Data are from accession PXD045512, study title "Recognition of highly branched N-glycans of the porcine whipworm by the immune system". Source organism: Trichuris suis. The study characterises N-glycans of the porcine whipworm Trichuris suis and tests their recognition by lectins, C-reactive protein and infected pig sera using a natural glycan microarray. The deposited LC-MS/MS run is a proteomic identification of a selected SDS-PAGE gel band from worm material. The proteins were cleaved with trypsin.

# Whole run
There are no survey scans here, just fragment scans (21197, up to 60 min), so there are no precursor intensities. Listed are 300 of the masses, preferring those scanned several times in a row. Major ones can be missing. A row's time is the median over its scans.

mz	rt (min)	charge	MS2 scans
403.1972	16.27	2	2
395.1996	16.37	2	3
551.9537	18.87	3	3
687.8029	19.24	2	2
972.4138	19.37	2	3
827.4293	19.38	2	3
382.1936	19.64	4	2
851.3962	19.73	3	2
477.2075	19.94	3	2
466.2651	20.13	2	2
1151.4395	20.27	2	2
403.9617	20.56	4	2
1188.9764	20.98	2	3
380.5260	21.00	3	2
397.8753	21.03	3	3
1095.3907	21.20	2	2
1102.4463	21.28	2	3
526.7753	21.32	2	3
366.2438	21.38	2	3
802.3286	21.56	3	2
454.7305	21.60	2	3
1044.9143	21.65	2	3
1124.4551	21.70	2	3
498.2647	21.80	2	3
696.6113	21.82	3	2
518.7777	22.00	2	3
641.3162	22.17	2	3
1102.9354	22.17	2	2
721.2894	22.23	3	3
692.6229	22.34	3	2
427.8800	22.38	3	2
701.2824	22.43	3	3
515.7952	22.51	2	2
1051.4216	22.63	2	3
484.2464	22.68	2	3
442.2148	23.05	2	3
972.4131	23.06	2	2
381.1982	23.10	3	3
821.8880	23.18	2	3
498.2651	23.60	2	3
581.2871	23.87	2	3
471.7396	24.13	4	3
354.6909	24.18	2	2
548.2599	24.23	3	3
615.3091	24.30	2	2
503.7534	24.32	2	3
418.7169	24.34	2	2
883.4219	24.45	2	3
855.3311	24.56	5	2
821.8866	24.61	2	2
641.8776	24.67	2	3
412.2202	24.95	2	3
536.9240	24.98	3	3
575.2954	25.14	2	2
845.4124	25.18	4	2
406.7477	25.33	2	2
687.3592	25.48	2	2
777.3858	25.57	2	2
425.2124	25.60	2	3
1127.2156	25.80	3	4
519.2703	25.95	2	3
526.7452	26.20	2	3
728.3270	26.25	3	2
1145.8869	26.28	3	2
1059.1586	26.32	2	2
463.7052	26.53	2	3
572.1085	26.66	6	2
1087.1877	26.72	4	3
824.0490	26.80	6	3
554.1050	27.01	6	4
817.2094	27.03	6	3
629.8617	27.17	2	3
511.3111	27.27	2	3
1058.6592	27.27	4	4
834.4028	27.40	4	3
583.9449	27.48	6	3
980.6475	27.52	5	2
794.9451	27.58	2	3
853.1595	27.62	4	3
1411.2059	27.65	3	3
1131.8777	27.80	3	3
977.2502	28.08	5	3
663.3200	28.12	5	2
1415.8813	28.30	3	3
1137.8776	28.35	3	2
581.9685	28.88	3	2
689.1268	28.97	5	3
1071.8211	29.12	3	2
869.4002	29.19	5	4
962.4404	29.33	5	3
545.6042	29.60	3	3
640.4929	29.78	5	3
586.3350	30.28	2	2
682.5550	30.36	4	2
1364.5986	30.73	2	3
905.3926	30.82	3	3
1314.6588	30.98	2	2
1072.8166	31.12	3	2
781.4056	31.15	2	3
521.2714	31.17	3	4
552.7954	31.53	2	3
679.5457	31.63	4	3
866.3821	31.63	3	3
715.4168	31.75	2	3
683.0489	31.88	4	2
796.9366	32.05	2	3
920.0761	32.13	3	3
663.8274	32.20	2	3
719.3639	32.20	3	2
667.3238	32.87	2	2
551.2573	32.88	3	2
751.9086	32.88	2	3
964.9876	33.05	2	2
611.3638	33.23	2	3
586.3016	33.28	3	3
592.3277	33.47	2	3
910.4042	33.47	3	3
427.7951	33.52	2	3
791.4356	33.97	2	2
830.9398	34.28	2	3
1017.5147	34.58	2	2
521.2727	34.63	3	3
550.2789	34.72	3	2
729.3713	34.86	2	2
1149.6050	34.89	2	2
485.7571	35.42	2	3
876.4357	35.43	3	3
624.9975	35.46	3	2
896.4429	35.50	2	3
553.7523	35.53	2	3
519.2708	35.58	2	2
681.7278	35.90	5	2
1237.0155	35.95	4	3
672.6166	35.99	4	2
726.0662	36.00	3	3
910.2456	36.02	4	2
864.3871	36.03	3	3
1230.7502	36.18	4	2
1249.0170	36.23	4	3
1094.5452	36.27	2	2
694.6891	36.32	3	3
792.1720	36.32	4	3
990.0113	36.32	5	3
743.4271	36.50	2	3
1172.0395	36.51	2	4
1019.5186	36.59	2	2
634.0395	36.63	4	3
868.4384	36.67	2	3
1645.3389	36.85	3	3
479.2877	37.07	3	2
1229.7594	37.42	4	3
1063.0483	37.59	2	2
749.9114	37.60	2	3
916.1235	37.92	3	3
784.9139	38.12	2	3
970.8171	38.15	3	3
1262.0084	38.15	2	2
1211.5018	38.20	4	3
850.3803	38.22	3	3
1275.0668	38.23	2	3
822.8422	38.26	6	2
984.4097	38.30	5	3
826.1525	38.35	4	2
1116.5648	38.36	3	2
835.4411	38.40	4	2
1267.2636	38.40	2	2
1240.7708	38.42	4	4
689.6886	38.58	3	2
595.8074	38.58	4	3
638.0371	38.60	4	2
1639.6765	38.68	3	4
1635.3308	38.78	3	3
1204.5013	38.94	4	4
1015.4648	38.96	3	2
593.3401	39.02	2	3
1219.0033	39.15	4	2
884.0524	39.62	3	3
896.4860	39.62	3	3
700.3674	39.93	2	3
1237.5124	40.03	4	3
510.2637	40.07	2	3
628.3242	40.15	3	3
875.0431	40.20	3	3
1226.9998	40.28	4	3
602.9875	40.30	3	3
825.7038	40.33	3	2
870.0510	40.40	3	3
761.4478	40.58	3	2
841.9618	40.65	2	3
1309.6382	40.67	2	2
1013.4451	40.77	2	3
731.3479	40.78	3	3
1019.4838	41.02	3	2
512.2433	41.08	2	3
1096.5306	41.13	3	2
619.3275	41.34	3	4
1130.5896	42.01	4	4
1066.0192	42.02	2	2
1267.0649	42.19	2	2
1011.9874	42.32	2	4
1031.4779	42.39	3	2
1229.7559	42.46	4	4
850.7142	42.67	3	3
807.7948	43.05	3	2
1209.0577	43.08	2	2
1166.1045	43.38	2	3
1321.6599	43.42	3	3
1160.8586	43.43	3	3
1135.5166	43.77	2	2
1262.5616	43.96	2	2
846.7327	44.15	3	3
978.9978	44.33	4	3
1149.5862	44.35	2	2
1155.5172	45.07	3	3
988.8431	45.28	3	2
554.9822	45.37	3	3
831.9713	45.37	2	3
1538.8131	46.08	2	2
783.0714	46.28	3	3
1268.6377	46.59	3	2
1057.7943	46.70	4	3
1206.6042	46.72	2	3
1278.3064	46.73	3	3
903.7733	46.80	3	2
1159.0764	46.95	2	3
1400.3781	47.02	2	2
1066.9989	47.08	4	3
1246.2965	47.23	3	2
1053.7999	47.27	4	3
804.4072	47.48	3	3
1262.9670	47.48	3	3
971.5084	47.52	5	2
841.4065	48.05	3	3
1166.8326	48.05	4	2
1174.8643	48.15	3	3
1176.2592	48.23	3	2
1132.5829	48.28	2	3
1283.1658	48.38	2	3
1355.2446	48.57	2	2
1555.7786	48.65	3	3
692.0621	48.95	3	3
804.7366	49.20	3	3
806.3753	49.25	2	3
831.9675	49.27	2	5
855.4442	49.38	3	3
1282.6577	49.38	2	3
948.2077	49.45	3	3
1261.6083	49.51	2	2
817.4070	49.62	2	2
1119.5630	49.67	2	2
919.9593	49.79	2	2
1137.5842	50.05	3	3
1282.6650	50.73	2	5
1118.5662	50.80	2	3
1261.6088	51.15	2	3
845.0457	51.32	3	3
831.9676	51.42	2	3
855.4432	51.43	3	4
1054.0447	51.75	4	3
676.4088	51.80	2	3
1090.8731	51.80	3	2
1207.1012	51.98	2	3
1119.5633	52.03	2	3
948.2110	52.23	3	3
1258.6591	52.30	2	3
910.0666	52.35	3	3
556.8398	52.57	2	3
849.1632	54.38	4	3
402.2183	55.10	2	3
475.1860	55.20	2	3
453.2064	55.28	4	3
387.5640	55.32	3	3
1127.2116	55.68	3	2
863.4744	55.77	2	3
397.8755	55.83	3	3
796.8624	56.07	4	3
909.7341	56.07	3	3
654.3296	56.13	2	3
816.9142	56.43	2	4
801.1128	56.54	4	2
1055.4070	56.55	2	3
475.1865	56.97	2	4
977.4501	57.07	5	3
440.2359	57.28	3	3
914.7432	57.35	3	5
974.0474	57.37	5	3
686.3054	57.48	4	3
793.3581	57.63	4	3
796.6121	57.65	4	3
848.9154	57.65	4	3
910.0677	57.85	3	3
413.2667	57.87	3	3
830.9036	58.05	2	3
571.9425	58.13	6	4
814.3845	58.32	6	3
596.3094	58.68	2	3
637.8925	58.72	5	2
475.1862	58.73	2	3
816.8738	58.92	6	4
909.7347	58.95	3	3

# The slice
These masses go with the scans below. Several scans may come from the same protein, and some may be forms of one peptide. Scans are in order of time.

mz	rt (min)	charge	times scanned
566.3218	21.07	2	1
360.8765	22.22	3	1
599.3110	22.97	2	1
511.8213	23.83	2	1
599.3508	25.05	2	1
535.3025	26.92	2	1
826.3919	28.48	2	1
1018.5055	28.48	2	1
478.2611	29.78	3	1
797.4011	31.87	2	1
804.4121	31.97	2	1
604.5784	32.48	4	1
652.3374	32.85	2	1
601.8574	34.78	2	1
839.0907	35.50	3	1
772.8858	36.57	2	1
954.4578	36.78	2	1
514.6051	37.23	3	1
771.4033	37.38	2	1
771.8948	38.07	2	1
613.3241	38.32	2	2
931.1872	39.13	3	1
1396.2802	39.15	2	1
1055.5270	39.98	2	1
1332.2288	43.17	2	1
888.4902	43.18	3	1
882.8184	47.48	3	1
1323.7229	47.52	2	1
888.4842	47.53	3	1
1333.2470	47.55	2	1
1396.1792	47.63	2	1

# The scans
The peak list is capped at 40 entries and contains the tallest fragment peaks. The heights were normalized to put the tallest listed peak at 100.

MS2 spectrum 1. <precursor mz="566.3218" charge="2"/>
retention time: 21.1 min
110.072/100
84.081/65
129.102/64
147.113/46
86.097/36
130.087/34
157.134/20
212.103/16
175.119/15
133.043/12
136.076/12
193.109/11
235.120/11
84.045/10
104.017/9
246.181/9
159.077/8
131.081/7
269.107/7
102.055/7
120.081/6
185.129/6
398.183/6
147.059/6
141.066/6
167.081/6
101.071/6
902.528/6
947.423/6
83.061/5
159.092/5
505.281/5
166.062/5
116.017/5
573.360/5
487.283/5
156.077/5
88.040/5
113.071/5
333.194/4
Possible peptides:
* GTASNKIEALK (0.90)
Protein: Succinate--CoA ligase [ADP/GDP-forming] subunit alpha, mitochondrial (M513_07606, A0A085M2W0)
Peak assignments: 84.045 imm. E-H2O, 84.081 imm. K-NH3, 86.097 imm. L/I, 102.055 imm. E, 129.102 y1-H2O, 130.087 y1-NH3, 131.081 a2, 141.066 b2-H2O, 147.113 y1, 159.077 b2, 212.103 b3-H2O, 487.283 y9++, 573.360 y5, 902.528 y8

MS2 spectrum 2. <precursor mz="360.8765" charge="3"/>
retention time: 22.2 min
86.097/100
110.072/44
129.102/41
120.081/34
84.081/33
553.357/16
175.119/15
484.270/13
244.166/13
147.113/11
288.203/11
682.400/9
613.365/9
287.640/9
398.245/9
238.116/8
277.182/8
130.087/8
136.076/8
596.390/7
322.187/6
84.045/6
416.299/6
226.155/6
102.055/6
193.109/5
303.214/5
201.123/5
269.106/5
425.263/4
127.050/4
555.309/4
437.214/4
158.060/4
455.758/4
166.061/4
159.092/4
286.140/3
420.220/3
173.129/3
Possible peptides:
* LGDLEHLRK (0.99)
Protein: TROVE domain-containing protein (M513_00462, A0A085NRF2)
Peak assignments: 84.045 imm. E-H2O, 84.081 imm. K-NH3, 86.097 imm. L/I, 102.055 imm. E, 110.072 imm. H, 129.102 y1-H2O, 130.087 y1-NH3, 147.113 y1, 277.182 y4++, 286.140 b3, 303.214 y2, 398.245 y6++, 416.299 y3, 455.758 y7++, 484.270 y8++, 553.357 y4, 682.400 y5

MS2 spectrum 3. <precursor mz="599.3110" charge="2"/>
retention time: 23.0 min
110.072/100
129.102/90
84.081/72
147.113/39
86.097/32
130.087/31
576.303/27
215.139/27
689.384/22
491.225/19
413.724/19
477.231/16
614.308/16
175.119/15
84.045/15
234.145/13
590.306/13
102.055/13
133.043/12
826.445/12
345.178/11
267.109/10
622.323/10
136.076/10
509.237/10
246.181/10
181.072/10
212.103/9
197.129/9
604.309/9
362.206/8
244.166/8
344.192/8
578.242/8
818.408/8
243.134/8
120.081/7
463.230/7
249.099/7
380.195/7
Possible peptides:
* ELEHLVDQSK (0.99)
Protein: TROVE domain-containing protein (M513_00462, A0A085NRF2)
Peak assignments: 84.045 imm. E-H2O, 84.081 imm. K-NH3, 86.097 imm. L/I, 102.055 a1, 110.072 imm. H, 129.102 y1-H2O, 130.087 y1-NH3, 147.113 y1, 215.139 a2, 234.145 y2, 243.134 b2, 249.099 int EH-H2O, 267.109 int EH, 344.192 y3-H2O, 345.178 y3-NH3, 362.206 y3, 380.195 int LEH, 413.724 y7++, 477.231 y4, 491.225 b4-H2O, 509.237 b4, 576.303 y5, 590.306 prec-H2O++, 604.309 b5-H2O, 622.323 b5, 689.384 y6, 818.408 b7-H2O, 826.445 y7

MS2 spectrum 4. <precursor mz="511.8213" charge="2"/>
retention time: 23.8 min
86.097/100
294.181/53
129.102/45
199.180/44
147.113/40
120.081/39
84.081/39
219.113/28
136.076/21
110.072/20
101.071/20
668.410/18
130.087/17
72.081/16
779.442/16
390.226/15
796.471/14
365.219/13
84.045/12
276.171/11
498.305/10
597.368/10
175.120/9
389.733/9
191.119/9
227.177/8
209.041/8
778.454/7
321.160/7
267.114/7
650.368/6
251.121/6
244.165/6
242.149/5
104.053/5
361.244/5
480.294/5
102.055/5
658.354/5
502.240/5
Possible peptides:
* LLQAVHTLK (0.99)
Protein: TROVE domain-containing protein (M513_00462, A0A085NRF2)
Peak assignments: 72.081 imm. V, 84.045 imm. Q-NH3, 84.081 imm. K-NH3, 86.097 imm. L/I, 101.071 imm. Q, 110.072 imm. H, 129.102 y1-H2O, 130.087 y1-NH3, 147.113 y1, 199.180 a2, 227.177 b2, 242.149 int LQ, 361.244 y3, 389.733 y7-H2O++, 390.226 y7-NH3++, 480.294 y4-H2O, 498.305 y4, 597.368 y5, 668.410 y6, 778.454 y7-H2O, 779.442 y7-NH3, 796.471 y7

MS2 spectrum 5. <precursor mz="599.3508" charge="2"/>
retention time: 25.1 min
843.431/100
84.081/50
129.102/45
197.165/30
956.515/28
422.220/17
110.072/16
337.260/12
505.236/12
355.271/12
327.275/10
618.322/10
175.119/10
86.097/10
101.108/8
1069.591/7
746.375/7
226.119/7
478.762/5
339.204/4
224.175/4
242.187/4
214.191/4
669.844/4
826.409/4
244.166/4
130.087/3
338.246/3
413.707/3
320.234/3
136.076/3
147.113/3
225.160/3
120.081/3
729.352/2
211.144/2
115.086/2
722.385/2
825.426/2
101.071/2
Possible peptides:
* KILPQLGGSER (0.99)
Protein: Uncharacterized protein (M513_06715, A0A085NKC8)
Peak assignments: 84.081 imm. K-NH3, 86.097 imm. L/I, 101.071 imm. Q, 101.108 a1, 175.119 y1, 211.144 int LP, 214.191 a2, 224.175 b2-H2O, 225.160 b2-NH3, 226.119 int PQ, 242.187 b2, 327.275 a3, 337.260 b3-H2O, 338.246 b3-NH3, 339.204 int LPQ, 355.271 b3, 413.707 y8-NH3++, 422.220 y8++, 478.762 y9++, 505.236 y5, 618.322 y6, 729.352 y7-NH3, 746.375 y7, 825.426 y8-H2O, 826.409 y8-NH3, 843.431 y8, 956.515 y9, 1069.591 y10

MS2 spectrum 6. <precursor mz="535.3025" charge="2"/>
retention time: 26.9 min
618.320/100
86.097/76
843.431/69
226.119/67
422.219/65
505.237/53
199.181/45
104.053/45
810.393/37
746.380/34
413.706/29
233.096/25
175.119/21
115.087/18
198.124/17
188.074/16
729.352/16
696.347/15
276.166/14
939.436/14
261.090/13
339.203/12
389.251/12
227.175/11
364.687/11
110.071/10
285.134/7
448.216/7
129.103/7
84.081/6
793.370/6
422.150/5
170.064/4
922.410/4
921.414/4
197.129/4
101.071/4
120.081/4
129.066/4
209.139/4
Relative to scan 5, the neutral mass is about 128.10 Da lighter. Shared peaks include that scan's y1, y5, y6, y7, y8 and y8++. Shifted by that mass: that scan's b3 to 227.175 (b2 here).
Possible peptides:
* ILPQLGGSER (0.99)
Protein: Uncharacterized protein (M513_06715, A0A085NKC8)
Peak assignments: 86.097 imm. L/I, 101.071 imm. Q, 175.119 y1, 198.124 int PQ-CO, 199.181 a2, 226.119 int PQ, 227.175 b2, 339.203 int LPQ, 364.687 y7-H2O++, 413.706 y8-NH3++, 422.219 y8++, 448.216 y4, 505.237 y5, 618.320 y6, 729.352 y7-NH3, 746.380 y7, 843.431 y8
Probable second peptide in the scan: MENC[Carbamidomethyl]FLTR, charge 2, m/z 535.74; its peaks: 261.090 b2, 276.166 y2, 389.251 y3, 696.347 y5, 810.393 y6, 939.436 y7

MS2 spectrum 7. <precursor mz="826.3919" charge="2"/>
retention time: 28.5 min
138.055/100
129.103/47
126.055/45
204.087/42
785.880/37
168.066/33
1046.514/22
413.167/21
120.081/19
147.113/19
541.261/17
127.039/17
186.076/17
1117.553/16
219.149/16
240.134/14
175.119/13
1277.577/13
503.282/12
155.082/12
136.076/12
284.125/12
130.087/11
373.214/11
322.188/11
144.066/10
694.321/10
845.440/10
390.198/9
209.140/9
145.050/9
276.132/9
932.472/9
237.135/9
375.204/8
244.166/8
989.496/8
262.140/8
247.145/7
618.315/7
Possible peptides:
* VFQC[Carbamidomethyl]AGGSGGLDIQDK (0.99)
Protein: Uncharacterized protein (M513_06715, A0A085NKC8)
Peak assignments: 120.081 imm. F, 129.103 y1-H2O, 130.087 y1-NH3, 147.113 y1, 219.149 a2, 247.145 b2, 262.140 y2, 375.204 b3, 390.198 y3, 503.282 y4, 618.315 y5, 694.321 y14-H2O++, 845.440 y8, 932.472 y9, 989.496 y10, 1046.514 y11, 1117.553 y12, 1277.577 y13

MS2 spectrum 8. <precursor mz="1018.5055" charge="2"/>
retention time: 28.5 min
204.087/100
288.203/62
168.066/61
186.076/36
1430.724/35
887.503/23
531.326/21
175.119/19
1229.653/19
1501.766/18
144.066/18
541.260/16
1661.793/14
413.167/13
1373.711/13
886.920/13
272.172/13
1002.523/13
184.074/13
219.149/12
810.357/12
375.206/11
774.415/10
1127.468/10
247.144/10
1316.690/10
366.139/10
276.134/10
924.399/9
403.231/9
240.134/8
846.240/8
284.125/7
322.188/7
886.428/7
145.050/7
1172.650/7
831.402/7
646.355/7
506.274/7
Against scan 7, the neutral mass is about 384.23 Da heavier. Shared peaks include that scan's b2 and b3. Shifted by that mass: scan 7's y2 to 646.355 (y5 here), y3 to 774.415 (y6 here), y4 to 887.503 (y7 here), y5 to 1002.523 (y8 here), y8 to 1229.653 (y11 here).
Possible peptides:
* VFQC[Carbamidomethyl]AGGSGGLDIQDKDIR (0.90)
Protein: Uncharacterized protein (M513_06715, A0A085NKC8)
Peak assignments: 175.119 y1, 219.149 a2, 247.144 b2, 276.134 int FQ, 288.203 y2, 375.206 b3, 403.231 y3, 531.326 y4, 646.355 y5, 774.415 y6, 831.402 y16++, 886.428 y17-H2O++, 886.920 y17-NH3++, 887.503 y7, 1002.523 y8, 1229.653 y11, 1316.690 y12, 1373.711 y13, 1430.724 y14, 1501.766 y15, 1661.793 y16

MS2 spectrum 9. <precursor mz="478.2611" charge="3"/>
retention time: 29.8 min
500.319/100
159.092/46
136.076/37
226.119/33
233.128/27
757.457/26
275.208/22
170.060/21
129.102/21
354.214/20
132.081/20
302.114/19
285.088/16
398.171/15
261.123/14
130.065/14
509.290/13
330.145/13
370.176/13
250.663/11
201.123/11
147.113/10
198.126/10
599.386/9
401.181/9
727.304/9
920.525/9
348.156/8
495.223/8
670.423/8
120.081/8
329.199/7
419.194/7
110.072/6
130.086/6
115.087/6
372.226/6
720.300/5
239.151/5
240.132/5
Possible peptides:
* WDIPYSAVPQKK as its M+1 isotope (0.99)
Protein: Uncharacterized protein (M513_06715, A0A085NKC8)
Peak assignments: 129.102 y1-H2O, 130.086 y1-NH3, 136.076 imm. Y, 147.113 y1, 159.092 imm. W, 198.126 int PQ-CO, 226.119 int PQ, 233.128 int PY-CO, 250.663 y4++, 261.123 int PY, 275.208 y2, 302.114 b2, 330.145 int PYS-H2O, 348.156 int PYS, 354.214 int PQK, 419.194 int PYSA, 500.319 y4, 509.290 y9++, 599.386 y5, 670.423 y6, 757.457 y7, 920.525 y8

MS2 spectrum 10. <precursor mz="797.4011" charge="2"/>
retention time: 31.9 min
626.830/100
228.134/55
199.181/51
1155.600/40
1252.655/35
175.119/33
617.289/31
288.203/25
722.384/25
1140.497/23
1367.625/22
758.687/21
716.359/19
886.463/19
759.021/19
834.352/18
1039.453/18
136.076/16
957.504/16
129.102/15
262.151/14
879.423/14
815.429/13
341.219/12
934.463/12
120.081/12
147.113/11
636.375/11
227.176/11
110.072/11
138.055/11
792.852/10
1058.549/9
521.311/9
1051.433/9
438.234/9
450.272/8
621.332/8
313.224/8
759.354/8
Possible peptides:
* LIGGLTC[Carbamidomethyl]DENAGFVK (0.99)
Protein: Uncharacterized protein (M513_06715, A0A085NKC8)
Peak assignments: 120.081 imm. F, 129.102 y1-H2O, 147.113 y1, 199.181 a2, 227.176 b2, 228.134 int IGG, 313.224 a4, 341.219 b4, 450.272 y4, 521.311 y5, 879.423 y8, 1039.453 y9, 1140.497 y10, 1367.625 y13

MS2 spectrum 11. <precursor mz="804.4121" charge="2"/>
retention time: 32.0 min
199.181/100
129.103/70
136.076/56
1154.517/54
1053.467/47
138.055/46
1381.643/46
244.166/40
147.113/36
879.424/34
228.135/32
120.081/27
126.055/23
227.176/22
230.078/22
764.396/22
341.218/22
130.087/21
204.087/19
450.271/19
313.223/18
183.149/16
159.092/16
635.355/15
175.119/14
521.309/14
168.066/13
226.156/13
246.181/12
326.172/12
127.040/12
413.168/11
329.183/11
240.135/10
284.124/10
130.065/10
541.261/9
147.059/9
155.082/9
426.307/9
Compared with scan 10, this peptide measures about 14.02 Da heavier. The peaks in common include that scan's b2, b4, y1, y4, y5 and y8. Moved by the same mass: scan 10's y9 to 1053.467, y10 to 1154.517, y13 to 1381.643.
Possible peptides:
* LIGGLTC[Propionamide]DENAGFVK (0.90)
Protein: Uncharacterized protein (M513_06715, A0A085NKC8)
Peak assignments: 120.081 imm. F, 129.103 y1-H2O, 130.087 y1-NH3, 147.113 y1, 199.181 a2, 227.176 b2, 228.135 int IGG, 246.181 y2, 313.223 a4, 329.183 int GGLT, 341.218 b4, 450.271 y4, 521.309 y5, 635.355 y6, 764.396 y7, 879.424 y8, 1053.467 y9, 1154.517 y10, 1381.643 y13

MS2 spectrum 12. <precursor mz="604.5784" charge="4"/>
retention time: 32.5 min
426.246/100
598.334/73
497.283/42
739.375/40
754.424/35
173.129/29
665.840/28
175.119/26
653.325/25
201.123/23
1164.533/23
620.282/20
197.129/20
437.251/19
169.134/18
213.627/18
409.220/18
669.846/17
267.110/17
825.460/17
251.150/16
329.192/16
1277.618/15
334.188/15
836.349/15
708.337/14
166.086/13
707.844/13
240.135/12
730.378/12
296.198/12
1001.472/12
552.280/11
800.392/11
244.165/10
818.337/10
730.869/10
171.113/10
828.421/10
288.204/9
Possible peptides:
* EHNTGPEAKPVVAFIAGVTAPPGR (0.90)
Protein: Succinate--CoA ligase [ADP/GDP-forming] subunit alpha, mitochondrial (M513_07606, A0A085M2W0)
Peak assignments: 169.134 int PV-CO, 171.113 int VA, 173.129 int VT-CO, 175.119 y1, 197.129 int PV, 201.123 int VT, 213.627 y4++, 267.110 b2, 296.198 int PVV, 329.192 y3, 409.220 y4-NH3, 426.246 y4, 497.283 y5, 598.334 y6, 665.840 b13++, 730.378 b14-H2O++, 730.869 b14-NH3++, 739.375 b14++, 754.424 y8, 818.337 b8-H2O, 825.460 y9, 836.349 b8

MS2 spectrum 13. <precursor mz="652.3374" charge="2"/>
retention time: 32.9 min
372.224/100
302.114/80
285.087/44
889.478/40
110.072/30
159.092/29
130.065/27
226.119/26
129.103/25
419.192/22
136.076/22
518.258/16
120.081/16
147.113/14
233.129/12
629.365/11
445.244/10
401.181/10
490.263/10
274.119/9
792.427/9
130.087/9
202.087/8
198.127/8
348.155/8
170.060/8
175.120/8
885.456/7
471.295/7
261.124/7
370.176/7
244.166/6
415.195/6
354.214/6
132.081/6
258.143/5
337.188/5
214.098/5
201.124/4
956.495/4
Possible peptides:
* WDIPYSAVPQK (0.99)
Protein: Uncharacterized protein (M513_06715, A0A085NKC8)
Peak assignments: 129.103 y1-H2O, 130.087 y1-NH3, 136.076 imm. Y, 147.113 y1, 159.092 imm. W, 226.119 int PQ, 233.129 int PY-CO, 258.143 y2-NH3, 261.124 int PY, 274.119 a2, 302.114 b2, 348.155 int PYS, 354.214 y3-H2O, 372.224 y3, 415.195 b3, 419.192 int PYSA, 445.244 y8++, 471.295 y4, 518.258 int PYSAV, 629.365 y6, 792.427 y7, 889.478 y8

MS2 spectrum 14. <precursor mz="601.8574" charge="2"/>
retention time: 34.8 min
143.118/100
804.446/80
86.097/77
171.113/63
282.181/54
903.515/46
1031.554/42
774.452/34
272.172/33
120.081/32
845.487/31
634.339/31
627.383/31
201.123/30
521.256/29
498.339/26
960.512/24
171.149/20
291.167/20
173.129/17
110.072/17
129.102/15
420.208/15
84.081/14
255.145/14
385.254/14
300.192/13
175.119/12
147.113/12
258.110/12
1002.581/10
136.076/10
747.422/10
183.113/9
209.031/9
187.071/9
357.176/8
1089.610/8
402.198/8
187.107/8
Possible peptides:
* LSVVGILTEGSK (0.90)
Protein: TROVE domain-containing protein (M513_00462, A0A085NRF2)
Peak assignments: 84.081 imm. K-NH3, 86.097 imm. L/I, 129.102 y1-H2O, 147.113 y1, 173.129 a2, 183.113 b2-H2O, 187.071 int EG, 187.107 int SV, 201.123 b2, 282.181 b3-H2O, 291.167 y3, 300.192 b3, 402.198 y4-H2O, 420.208 y4, 521.256 y5, 634.339 y6, 747.422 y7, 804.446 y8, 903.515 y9, 1002.581 y10, 1089.610 y11
Probable second peptide in the scan: AVADAFEIIPR, charge 2, m/z 601.34; its peaks: 171.113 b2, 175.119 y1, 272.172 y2, 357.176 b4, 385.254 y3, 498.339 y4, 627.383 y5, 774.452 y6, 845.487 y7, 960.512 y8, 1031.554 y9

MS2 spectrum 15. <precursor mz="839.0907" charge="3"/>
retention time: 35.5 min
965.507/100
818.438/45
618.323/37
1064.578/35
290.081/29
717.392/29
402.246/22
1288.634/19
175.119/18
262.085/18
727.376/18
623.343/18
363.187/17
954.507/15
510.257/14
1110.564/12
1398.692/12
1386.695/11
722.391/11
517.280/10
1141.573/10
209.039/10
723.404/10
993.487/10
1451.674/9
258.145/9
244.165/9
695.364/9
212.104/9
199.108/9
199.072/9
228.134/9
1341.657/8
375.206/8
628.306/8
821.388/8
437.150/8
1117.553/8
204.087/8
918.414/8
Possible peptides:
* KADANQVLNYGGGYVFTVTDLNR (0.99)
Protein: TROVE domain-containing protein (M513_00462, A0A085NRF2)
Peak assignments: 175.119 y1, 228.134 int QV, 402.246 y3, 517.280 y4, 618.323 y5, 628.306 b6, 717.392 y6, 727.376 b7, 818.438 y7, 954.507 b9, 965.507 y8, 1064.578 y9, 1117.553 b10, 1288.634 b13, 1398.692 y13, 1451.674 b14

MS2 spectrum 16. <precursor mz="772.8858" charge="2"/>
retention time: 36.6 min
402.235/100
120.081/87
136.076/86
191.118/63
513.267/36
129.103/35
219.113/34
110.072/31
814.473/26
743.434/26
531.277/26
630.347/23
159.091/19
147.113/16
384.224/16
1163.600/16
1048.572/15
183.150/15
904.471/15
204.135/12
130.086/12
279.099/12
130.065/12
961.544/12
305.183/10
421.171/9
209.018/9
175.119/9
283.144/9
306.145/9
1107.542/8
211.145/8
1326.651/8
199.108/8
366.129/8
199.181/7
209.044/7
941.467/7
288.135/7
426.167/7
Possible peptides:
* AFYDSFALVEPTGK (0.99)
Protein: TROVE domain-containing protein (M513_00462, A0A085NRF2)
Peak assignments: 120.081 imm. F, 129.103 y1-H2O, 130.086 y1-NH3, 136.076 imm. Y, 147.113 y1, 191.118 a2, 199.108 int PT, 204.135 y2, 219.113 b2, 279.099 int YD, 288.135 int SFA-H2O, 305.183 y3, 306.145 int SFA, 366.129 int YDS, 384.224 y4-H2O, 402.235 y4, 421.171 int DSFA, 426.167 int FYD, 513.267 y5-H2O, 531.277 y5, 630.347 y6, 743.434 y7, 814.473 y8, 961.544 y9, 1048.572 y10, 1163.600 y11, 1326.651 y12

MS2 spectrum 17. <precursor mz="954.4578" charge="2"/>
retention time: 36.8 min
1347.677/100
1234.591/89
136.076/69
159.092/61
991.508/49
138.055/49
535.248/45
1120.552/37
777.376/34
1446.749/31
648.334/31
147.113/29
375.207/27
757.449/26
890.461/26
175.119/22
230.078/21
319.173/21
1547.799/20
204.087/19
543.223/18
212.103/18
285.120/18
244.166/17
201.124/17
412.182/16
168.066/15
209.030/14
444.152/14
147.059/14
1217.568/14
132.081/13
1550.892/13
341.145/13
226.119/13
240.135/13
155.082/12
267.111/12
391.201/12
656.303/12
Possible peptides:
* GDGMTVLNETLEISESGR (0.99)
Protein: TROVE domain-containing protein (M513_00462, A0A085NRF2)
Peak assignments: 175.119 y1, 201.124 int TV, 230.078 b3, 319.173 y3, 444.152 b5-H2O, 535.248 y5, 543.223 b6-H2O, 648.334 y6, 656.303 b7-H2O, 777.376 y7, 890.461 y8, 991.508 y9, 1120.552 y10, 1217.568 y11-NH3, 1234.591 y11, 1347.677 y12, 1446.749 y13, 1547.799 y14

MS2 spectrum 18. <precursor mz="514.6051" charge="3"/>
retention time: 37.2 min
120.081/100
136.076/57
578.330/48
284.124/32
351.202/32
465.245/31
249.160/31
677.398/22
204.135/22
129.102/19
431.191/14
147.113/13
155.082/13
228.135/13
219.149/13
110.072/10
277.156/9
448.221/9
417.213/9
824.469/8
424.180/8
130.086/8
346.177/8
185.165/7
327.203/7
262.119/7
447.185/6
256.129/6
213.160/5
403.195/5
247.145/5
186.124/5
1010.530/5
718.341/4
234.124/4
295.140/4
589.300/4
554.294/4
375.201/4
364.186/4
Possible peptides:
* YISAPGEFVINFGK (0.99)
Protein: Uncharacterized protein (M513_06715, A0A085NKC8)
Peak assignments: 120.081 imm. F, 129.102 y1-H2O, 130.086 y1-NH3, 136.076 imm. Y, 147.113 y1, 155.082 int PG, 185.165 int VI-CO, 186.124 y2-H2O, 204.135 y2, 213.160 int VI, 219.149 int FV-CO, 228.135 int IN, 234.124 int NF-CO, 247.145 int FV, 249.160 a2, 256.129 int SAP, 262.119 int NF, 277.156 b2, 284.124 int PGE, 327.203 int VIN, 346.177 b3-H2O, 351.202 y3, 364.186 b3, 375.201 int INF, 417.213 b4-H2O, 431.191 int PGEF, 448.221 y4-NH3, 465.245 y4, 554.294 y10++, 578.330 y5, 589.300 b6, 677.398 y6, 718.341 b7, 824.469 y7, 1010.530 y9

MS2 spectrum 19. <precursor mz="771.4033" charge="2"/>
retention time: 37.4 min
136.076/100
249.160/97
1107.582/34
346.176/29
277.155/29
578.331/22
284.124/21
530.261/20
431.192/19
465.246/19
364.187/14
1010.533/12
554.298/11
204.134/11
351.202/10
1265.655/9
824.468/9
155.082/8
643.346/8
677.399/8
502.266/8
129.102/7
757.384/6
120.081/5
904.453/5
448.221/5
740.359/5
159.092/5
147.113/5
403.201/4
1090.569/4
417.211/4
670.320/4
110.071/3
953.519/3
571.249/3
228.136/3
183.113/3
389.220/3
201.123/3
Same neutral mass as scan 18, in a different charge state and at about the same time. The peaks in common include scan 18's y2, y3, y4, y5, y6, y7, y9 and y10++.
Possible peptides:
* YISAPGEFVINFGK (0.99)
Protein: Uncharacterized protein (M513_06715, A0A085NKC8)
Peak assignments: 120.081 imm. F, 129.102 y1-H2O, 136.076 imm. Y, 147.113 y1, 155.082 int PG, 183.113 int IS-H2O, 201.123 int IS, 204.134 y2, 228.136 int IN, 249.160 a2, 277.155 b2, 284.124 int PGE, 346.176 b3-H2O, 351.202 y3, 364.187 b3, 417.211 b4-H2O, 431.192 int PGEF, 448.221 y4-NH3, 465.246 y4, 530.261 int PGEFV, 554.298 y10++, 578.331 y5, 643.346 int PGEFVI, 677.399 y6, 824.468 y7, 1010.533 y9, 1107.582 y10, 1265.655 y12

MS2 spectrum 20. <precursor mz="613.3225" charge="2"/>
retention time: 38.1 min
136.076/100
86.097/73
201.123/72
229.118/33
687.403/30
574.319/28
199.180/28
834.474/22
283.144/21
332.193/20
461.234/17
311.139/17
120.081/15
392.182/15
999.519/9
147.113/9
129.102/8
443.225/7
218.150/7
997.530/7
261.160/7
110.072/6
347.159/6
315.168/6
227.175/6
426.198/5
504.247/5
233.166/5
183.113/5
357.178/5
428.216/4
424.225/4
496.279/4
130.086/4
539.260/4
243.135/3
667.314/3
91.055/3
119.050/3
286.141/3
Possible peptides:
* DLYFIIENAK (0.99)
Protein: Uncharacterized protein (M513_06715, A0A085NKC8)
Peak assignments: 86.097 imm. L/I, 120.081 imm. F, 129.102 y1-H2O, 130.086 y1-NH3, 136.076 imm. Y, 147.113 y1, 199.180 int II-CO, 201.123 a2, 218.150 y2, 227.175 int II, 229.118 b2, 233.166 int FI-CO, 243.135 int IE, 261.160 int FI, 283.144 int YF-CO, 311.139 int YF, 315.168 y3-NH3, 332.193 y3, 357.178 int IEN, 392.182 b3, 424.225 int LYF, 428.216 int IENA, 443.225 y4-H2O, 461.234 y4, 574.319 y5, 687.403 y6, 834.474 y7, 997.530 y8

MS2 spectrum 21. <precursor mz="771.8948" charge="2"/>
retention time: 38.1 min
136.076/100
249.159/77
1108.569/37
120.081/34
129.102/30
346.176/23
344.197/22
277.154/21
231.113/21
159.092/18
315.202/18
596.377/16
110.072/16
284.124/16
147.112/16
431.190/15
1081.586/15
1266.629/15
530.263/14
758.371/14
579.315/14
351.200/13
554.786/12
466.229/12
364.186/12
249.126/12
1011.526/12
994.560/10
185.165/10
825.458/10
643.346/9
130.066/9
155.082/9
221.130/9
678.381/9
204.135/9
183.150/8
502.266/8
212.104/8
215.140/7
Compared with scan 18, the neutral mass is about 0.98 Da heavier. Recurring here: scan 18's b2, b3, y1, y2 and y3. Moved by the same mass: that scan's y4 to 466.229, y5 to 579.315, y6 to 678.381, y7 to 825.458, y9 to 1011.526.
Possible peptides:
* YISAPGEFVIN[Deamidated]FGK (0.99)
Protein: Uncharacterized protein (M513_06715, A0A085NKC8)
Peak assignments: 120.081 imm. F, 129.102 y1-H2O, 136.076 imm. Y, 147.112 y1, 155.082 int PG, 204.135 y2, 249.159 a2, 277.154 b2, 284.124 int PGE, 346.176 b3-H2O, 351.200 y3, 364.186 b3, 431.190 int PGEF, 466.229 y4, 530.263 int PGEFV, 554.786 y10++, 579.315 y5, 643.346 int PGEFVI, 678.381 y6, 825.458 y7, 1011.526 y9, 1108.569 y10, 1266.629 y12

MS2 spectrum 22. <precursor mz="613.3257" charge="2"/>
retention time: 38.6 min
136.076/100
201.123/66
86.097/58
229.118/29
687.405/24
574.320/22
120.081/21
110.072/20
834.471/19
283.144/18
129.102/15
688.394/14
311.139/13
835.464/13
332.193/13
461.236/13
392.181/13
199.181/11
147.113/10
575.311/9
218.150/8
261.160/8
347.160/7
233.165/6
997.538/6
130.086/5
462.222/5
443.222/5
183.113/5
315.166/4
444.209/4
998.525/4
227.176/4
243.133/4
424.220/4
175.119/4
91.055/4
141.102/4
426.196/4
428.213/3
Same precursor as scan 20. The peaks in common include scan 20's y1, y2, y3, y4, y5, y6, y7 and y8.
Possible peptides:
* DLYFIIENAK (0.99)
Protein: Uncharacterized protein (M513_06715, A0A085NKC8)
Peak assignments: 86.097 imm. L/I, 120.081 imm. F, 129.102 y1-H2O, 130.086 y1-NH3, 136.076 imm. Y, 147.113 y1, 199.181 int II-CO, 201.123 a2, 218.150 y2, 227.176 int II, 229.118 b2, 233.165 int FI-CO, 243.133 int IE, 261.160 int FI, 283.144 int YF-CO, 311.139 int YF, 315.166 y3-NH3, 332.193 y3, 392.181 b3, 424.220 int LYF, 428.213 int IENA, 443.222 y4-H2O, 444.209 y4-NH3, 461.236 y4, 574.320 y5, 687.405 y6, 834.471 y7, 997.538 y8

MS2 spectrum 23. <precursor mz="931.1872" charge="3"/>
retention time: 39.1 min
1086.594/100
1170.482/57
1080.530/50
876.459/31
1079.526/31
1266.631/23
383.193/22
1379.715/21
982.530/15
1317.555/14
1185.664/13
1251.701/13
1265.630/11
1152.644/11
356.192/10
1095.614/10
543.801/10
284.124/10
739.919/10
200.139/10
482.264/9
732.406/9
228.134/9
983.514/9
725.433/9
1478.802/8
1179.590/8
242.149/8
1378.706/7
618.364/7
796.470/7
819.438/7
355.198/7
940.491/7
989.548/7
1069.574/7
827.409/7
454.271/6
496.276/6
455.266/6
Possible peptides:
* KQLQNIAGELGVNLQVPIGSGGPFNIK (0.99)
Protein: Uncharacterized protein (M513_06715, A0A085NKC8)
Peak assignments: 200.139 int NI-CO, 228.134 int NI, 242.149 int QL, 355.198 int PIGS, 356.192 int LQN, 543.801 y11++, 618.364 y5, 725.433 b6, 732.406 y7, 739.919 b14++, 796.470 b7, 819.438 y8, 876.459 y9, 982.530 b9, 989.548 y10, 1069.574 y11-NH3, 1086.594 y11, 1095.614 b10, 1152.644 b11, 1185.664 y12, 1251.701 b12
Probable second peptide in the scan: VPDAVISVPAFFNQAER, charge 2, m/z 930.49; its peaks: 383.193 b4, 482.264 b5, 1079.526 y9, 1265.630 y11, 1378.706 y12

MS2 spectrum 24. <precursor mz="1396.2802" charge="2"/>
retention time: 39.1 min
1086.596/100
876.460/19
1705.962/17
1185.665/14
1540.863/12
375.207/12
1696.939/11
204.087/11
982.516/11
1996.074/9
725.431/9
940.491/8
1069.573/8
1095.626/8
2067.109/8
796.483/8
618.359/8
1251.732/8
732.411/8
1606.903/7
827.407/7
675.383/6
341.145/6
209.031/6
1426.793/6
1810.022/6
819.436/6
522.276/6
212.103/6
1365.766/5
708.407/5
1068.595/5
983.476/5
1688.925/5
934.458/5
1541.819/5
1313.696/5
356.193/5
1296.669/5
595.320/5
Same neutral mass as scan 23, at another charge and at about the same time. The peaks in common include that scan's b9, b10, y5, y7, y8, y9, y11 and y12.
Possible peptides:
* KQLQNIAGELGVNLQVPIGSGGPFNIK (0.99)
Protein: Uncharacterized protein (M513_06715, A0A085NKC8)
Peak assignments: 212.103 int GGP, 356.193 int LQN, 595.320 b5-NH3, 618.359 y5, 675.383 y6, 708.407 b6-NH3, 725.431 b6, 732.411 y7, 796.483 b7, 819.436 y8, 876.460 y9, 982.516 b9, 1068.595 y11-H2O, 1069.573 y11-NH3, 1086.596 y11, 1095.626 b10, 1185.665 y12, 1296.669 y13-NH3, 1313.696 y13, 1365.766 b13, 1426.793 y14, 1540.863 y15, 1606.903 b15, 1688.925 b16-NH3, 1696.939 y17, 1705.962 b16, 1810.022 y18, 1996.074 y20, 2067.109 y21

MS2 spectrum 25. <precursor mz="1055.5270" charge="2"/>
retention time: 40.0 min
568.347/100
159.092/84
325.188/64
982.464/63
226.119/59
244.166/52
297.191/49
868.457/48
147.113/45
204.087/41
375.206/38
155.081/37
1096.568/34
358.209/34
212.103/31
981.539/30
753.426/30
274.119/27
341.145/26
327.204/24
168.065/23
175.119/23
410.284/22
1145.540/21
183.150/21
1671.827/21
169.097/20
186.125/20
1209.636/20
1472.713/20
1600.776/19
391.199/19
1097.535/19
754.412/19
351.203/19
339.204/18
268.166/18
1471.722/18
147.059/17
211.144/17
Possible peptides:
* KFDVFIVYTDNETWFGK as its M+1 isotope (0.35)
Protein: TROVE domain-containing protein (M513_00462, A0A085NRF2), if the peptide is right
Peak assignments: 147.113 y1, 159.092 imm. W, 186.125 y2-H2O, 351.203 y3, 391.199 b3, 982.464 y16-NH3++, 1096.568 b9-NH3, 1471.722 b12, 1472.713 y12

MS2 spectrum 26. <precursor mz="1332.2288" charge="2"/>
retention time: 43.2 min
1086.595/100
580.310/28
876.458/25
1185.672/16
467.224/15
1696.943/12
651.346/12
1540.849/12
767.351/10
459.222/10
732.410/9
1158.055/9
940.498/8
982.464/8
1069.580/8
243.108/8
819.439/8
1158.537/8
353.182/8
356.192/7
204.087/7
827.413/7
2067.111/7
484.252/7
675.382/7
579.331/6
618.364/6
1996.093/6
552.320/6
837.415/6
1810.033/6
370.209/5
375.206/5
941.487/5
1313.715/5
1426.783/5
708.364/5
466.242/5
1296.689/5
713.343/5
Relative to scan 23, this peptide measures about 128.10 Da lighter. The peaks in common include scan 23's y5, y7, y8, y9, y11 and y12.
Possible peptides:
* QLQNIAGELGVNLQVPIGSGGPFNIK (0.99)
Protein: Uncharacterized protein (M513_06715, A0A085NKC8)
Peak assignments: 243.108 int QN, 353.182 b3-NH3, 356.192 int LQN, 370.209 b3, 375.206 int FNI, 466.242 b4-H2O, 467.224 b4-NH3, 484.252 b4, 579.331 b5-H2O, 580.310 b5-NH3, 618.364 y5, 651.346 b6-NH3, 675.382 y6, 708.364 b7-NH3, 732.410 y7, 819.439 y8, 837.415 b8-NH3, 876.458 y9, 1069.580 y11-NH3, 1086.595 y11, 1185.672 y12, 1296.689 y13-NH3, 1313.715 y13, 1540.849 y15, 1696.943 y17, 1810.033 y18, 1996.093 y20, 2067.111 y21

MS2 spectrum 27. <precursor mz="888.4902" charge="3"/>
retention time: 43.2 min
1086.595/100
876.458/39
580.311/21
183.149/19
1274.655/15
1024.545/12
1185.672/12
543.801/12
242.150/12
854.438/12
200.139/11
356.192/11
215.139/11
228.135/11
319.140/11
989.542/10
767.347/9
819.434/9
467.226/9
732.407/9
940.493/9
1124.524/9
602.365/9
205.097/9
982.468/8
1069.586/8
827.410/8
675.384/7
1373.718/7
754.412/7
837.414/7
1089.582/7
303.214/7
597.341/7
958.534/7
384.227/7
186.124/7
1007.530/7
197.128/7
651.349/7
Same neutral mass as scan 26, at another charge and at about the same time. Recurring here: that scan's y6, y7, y8, y9, y11 and y12.
Possible peptides:
* QLQNIAGELGVNLQVPIGSGGPFNIK (0.90)
Protein: Uncharacterized protein (M513_06715, A0A085NKC8)
Peak assignments: 197.128 int VP, 200.139 int NI-CO, 228.135 int NI, 242.150 b2, 356.192 int LQN, 384.227 int LGVN, 467.226 b4-NH3, 543.801 y11++, 580.311 b5-NH3, 597.341 b5, 651.349 b6-NH3, 675.384 y6, 732.407 y7, 819.434 y8, 837.414 b8-NH3, 854.438 b8, 876.458 y9, 989.542 y10, 1024.545 b10, 1086.595 y11, 1185.672 y12

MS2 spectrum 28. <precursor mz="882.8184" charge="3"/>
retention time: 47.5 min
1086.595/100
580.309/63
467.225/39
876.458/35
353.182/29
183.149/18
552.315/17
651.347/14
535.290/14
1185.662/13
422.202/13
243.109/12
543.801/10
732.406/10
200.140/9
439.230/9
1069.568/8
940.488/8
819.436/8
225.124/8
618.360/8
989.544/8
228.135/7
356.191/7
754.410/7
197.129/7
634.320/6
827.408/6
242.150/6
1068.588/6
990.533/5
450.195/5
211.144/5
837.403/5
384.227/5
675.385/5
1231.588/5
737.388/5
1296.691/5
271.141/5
Against scan 26, the neutral mass is about 17.01 Da lighter. The peaks in common include that scan's y5, y6, y7, y8, y9, y11 and y12.
Possible peptides:
* [Gln->pyro-Glu]-QLQNIAGELGVNLQVPIGSGGPFNIK (0.90)
Protein: Uncharacterized protein (M513_06715, A0A085NKC8)
Peak assignments: 183.149 int PI-CO, 197.129 a2, 200.140 int NI-CO, 211.144 int PI, 225.124 b2, 228.135 int NI, 242.150 int LQ, 243.109 int QN, 271.141 int GVN, 353.182 b3, 356.191 int LQN, 384.227 int LGVN, 439.230 a4, 450.195 b4-NH3, 467.225 b4, 535.290 y11-NH3++, 543.801 y11++, 552.315 a5, 580.309 b5, 618.360 y5, 634.320 b6-NH3, 651.347 b6, 675.385 y6, 732.406 y7, 819.436 y8, 837.403 b8, 876.458 y9, 989.544 y10, 1068.588 y11-H2O, 1069.568 y11-NH3, 1086.595 y11, 1185.662 y12, 1296.691 y13-NH3

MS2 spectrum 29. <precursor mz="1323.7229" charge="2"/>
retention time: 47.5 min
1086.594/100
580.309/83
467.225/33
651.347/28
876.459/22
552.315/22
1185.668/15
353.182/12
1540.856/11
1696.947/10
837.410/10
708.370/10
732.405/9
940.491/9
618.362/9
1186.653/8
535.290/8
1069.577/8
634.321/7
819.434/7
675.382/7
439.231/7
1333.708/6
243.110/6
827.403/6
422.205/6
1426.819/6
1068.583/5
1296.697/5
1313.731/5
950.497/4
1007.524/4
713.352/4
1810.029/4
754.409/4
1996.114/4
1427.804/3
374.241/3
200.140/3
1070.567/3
The same neutral mass as scan 28, in a different charge state and at about the same time. Shared peaks include that scan's b8, y5, y6, y7, y8, y9, y11 and y12.
Possible peptides:
* [Gln->pyro-Glu]-QLQNIAGELGVNLQVPIGSGGPFNIK (0.99)
Protein: Uncharacterized protein (M513_06715, A0A085NKC8)
Peak assignments: 243.110 int QN, 353.182 b3, 374.241 y3, 439.231 a4, 467.225 b4, 552.315 a5, 580.309 b5, 618.362 y5, 634.321 b6-NH3, 651.347 b6, 675.382 y6, 708.370 b7, 732.405 y7, 819.434 y8, 837.410 b8, 876.459 y9, 950.497 b9, 1007.524 b10, 1068.583 y11-H2O, 1069.577 y11-NH3, 1086.594 y11, 1185.668 y12, 1296.697 y13-NH3, 1313.731 y13, 1333.708 b13, 1426.819 y14, 1540.856 y15, 1696.947 y17, 1810.029 y18, 1996.114 y20

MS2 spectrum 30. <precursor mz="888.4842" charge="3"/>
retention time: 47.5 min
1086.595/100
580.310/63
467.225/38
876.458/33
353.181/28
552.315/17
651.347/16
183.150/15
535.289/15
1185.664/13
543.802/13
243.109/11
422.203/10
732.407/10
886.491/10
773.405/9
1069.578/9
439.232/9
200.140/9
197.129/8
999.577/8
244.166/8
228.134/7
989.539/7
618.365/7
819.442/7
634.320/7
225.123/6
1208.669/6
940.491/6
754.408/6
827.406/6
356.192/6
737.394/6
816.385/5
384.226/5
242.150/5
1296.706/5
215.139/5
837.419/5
The same neutral mass as scan 26, in a different charge state, but 4 min later. The peaks in common include that scan's y5, y7, y8, y9, y11 and y12.
Possible peptides:
* QLQNIAGELGVNLQVPIGSGGPFNIK (0.90)
Protein: Uncharacterized protein (M513_06715, A0A085NKC8)
Peak assignments: 197.129 int VP, 200.140 int NI-CO, 225.123 b2-NH3, 228.134 int NI, 242.150 b2, 243.109 int QN, 353.181 b3-NH3, 356.192 int LQN, 384.226 int LGVN, 467.225 b4-NH3, 535.289 y11-NH3++, 543.802 y11++, 580.310 b5-NH3, 618.365 y5, 651.347 b6-NH3, 732.407 y7, 819.442 y8, 837.419 b8-NH3, 876.458 y9, 989.539 y10, 1069.578 y11-NH3, 1086.595 y11, 1185.664 y12, 1296.706 y13-NH3

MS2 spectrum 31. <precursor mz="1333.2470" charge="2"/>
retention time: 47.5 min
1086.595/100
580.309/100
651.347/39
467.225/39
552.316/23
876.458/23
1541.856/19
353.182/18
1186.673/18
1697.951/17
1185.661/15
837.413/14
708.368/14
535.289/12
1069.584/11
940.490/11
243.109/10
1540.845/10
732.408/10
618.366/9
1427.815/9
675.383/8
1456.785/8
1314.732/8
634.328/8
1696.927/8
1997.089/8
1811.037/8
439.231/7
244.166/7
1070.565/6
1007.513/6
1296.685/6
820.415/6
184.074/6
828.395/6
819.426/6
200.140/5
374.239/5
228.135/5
Possible peptides:
* QLQNIAGELGVNLQVPIGSGGPFNIK as its M+2 isotope (0.85)
Protein: Uncharacterized protein (M513_06715, A0A085NKC8)
Peak assignments: 200.140 int NI-CO, 228.135 int NI, 243.109 int QN, 353.182 b3-NH3, 374.239 y3, 467.225 b4-NH3, 580.309 b5-NH3, 618.366 y5, 651.347 b6-NH3, 675.383 y6, 708.368 b7-NH3, 732.408 y7, 819.426 y8, 837.413 b8-NH3, 876.458 y9, 1007.513 b10-NH3, 1086.595 y11, 1185.661 y12, 1186.673 y12 M+1, 1296.685 y13-NH3, 1540.845 y15, 1541.856 y15 M+1, 1696.927 y17

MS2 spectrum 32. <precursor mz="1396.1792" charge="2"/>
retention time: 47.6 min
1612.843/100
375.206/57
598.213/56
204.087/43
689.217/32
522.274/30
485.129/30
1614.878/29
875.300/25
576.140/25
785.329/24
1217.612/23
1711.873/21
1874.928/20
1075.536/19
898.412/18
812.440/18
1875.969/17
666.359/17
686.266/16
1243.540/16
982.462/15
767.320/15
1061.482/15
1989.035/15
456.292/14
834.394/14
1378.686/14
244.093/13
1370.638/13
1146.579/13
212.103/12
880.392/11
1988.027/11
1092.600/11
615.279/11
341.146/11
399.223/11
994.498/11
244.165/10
Possible peptides:
* ETDADATVLYVPAQVAAGAILEAMENK as its M+1 isotope (0.85)
Protein: Succinate--CoA ligase [ADP/GDP-forming] subunit alpha, mitochondrial (M513_07606, A0A085M2W0)
Peak assignments: 686.266 b7-H2O, 785.329 b8-H2O, 834.394 y7, 898.412 b9-H2O, 1061.482 b10-H2O, 1075.536 y10, 1146.579 y11, 1217.612 y12, 1612.843 y16, 1711.873 y17, 1874.928 y18, 1988.027 y19, 1989.035 y19 M+1

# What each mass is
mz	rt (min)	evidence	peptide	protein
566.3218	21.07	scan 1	GTASNKIEALK	Succinate--CoA ligase [ADP/GDP-forming] subunit alpha, mitochondrial (A0A085M2W0)
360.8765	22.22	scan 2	LGDLEHLRK	TROVE domain-containing protein (A0A085NRF2)
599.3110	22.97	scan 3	ELEHLVDQSK	TROVE domain-containing protein (A0A085NRF2)
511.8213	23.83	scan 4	LLQAVHTLK	TROVE domain-containing protein (A0A085NRF2)
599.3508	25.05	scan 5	KILPQLGGSER	Uncharacterized protein (A0A085NKC8)
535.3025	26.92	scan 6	ILPQLGGSER	Uncharacterized protein (A0A085NKC8)
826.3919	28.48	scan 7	VFQC[Carbamidomethyl]AGGSGGLDIQDK	Uncharacterized protein (A0A085NKC8)
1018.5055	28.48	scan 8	VFQC[Carbamidomethyl]AGGSGGLDIQDKDIR	Uncharacterized protein (A0A085NKC8)
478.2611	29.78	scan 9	WDIPYSAVPQKK as its M+1 isotope	Uncharacterized protein (A0A085NKC8)
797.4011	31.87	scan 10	LIGGLTC[Carbamidomethyl]DENAGFVK	Uncharacterized protein (A0A085NKC8)
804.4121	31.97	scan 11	LIGGLTC[Propionamide]DENAGFVK	Uncharacterized protein (A0A085NKC8)
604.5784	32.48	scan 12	EHNTGPEAKPVVAFIAGVTAPPGR	Succinate--CoA ligase [ADP/GDP-forming] subunit alpha, mitochondrial (A0A085M2W0)
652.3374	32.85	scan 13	WDIPYSAVPQK	Uncharacterized protein (A0A085NKC8)
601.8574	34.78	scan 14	LSVVGILTEGSK	TROVE domain-containing protein (A0A085NRF2)
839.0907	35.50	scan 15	KADANQVLNYGGGYVFTVTDLNR	TROVE domain-containing protein (A0A085NRF2)
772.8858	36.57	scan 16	AFYDSFALVEPTGK	TROVE domain-containing protein (A0A085NRF2)
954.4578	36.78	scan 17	GDGMTVLNETLEISESGR	TROVE domain-containing protein (A0A085NRF2)
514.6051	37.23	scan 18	YISAPGEFVINFGK	Uncharacterized protein (A0A085NKC8)
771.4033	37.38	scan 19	YISAPGEFVINFGK	Uncharacterized protein (A0A085NKC8)
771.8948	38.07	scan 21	YISAPGEFVIN[Deamidated]FGK	Uncharacterized protein (A0A085NKC8)
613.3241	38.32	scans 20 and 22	DLYFIIENAK	Uncharacterized protein (A0A085NKC8)
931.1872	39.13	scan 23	KQLQNIAGELGVNLQVPIGSGGPFNIK	Uncharacterized protein (A0A085NKC8)
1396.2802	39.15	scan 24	KQLQNIAGELGVNLQVPIGSGGPFNIK	Uncharacterized protein (A0A085NKC8)
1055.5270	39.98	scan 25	KFDVFIVYTDNETWFGK as its M+1 isotope (only a guess)	TROVE domain-containing protein (A0A085NRF2), if the peptide is right
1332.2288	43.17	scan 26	QLQNIAGELGVNLQVPIGSGGPFNIK	Uncharacterized protein (A0A085NKC8)
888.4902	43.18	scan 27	QLQNIAGELGVNLQVPIGSGGPFNIK	Uncharacterized protein (A0A085NKC8)
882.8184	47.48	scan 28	[Gln->pyro-Glu]-QLQNIAGELGVNLQVPIGSGGPFNIK	Uncharacterized protein (A0A085NKC8)
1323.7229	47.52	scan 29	[Gln->pyro-Glu]-QLQNIAGELGVNLQVPIGSGGPFNIK	Uncharacterized protein (A0A085NKC8)
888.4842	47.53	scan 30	QLQNIAGELGVNLQVPIGSGGPFNIK	Uncharacterized protein (A0A085NKC8)
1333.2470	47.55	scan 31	QLQNIAGELGVNLQVPIGSGGPFNIK as its M+2 isotope	Uncharacterized protein (A0A085NKC8)
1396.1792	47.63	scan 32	ETDADATVLYVPAQVAAGAILEAMENK as its M+1 isotope	Succinate--CoA ligase [ADP/GDP-forming] subunit alpha, mitochondrial (A0A085M2W0)

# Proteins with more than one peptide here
- Scans 1, 12 and 32: 3 peptides of Succinate--CoA ligase [ADP/GDP-forming] subunit alpha, mitochondrial (M513_07606, A0A085M2W0). These scans cover residues 94-120, 256-279 and 293-303 of its 331 residues.
- Scans 2, 3, 4, 14, 15, 16 and 17: 7 peptides of TROVE domain-containing protein (M513_00462, A0A085NRF2). These scans cover residues 42-74, 110-127, 290-298, 350-361, 370-378 and 418-431 of its 601 residues. Scan 25 may belong here too.
- Scans 5, 6, 7, 8, 9, 10, 11, 13, 18, 19, 20, 21, 22, 23, 24, 26, 27, 28, 29, 30 and 31: 11 peptides of Uncharacterized protein (M513_06715, A0A085NKC8). These scans cover residues 18-46, 57-70, 75-128 and 155-165 of its 360 residues.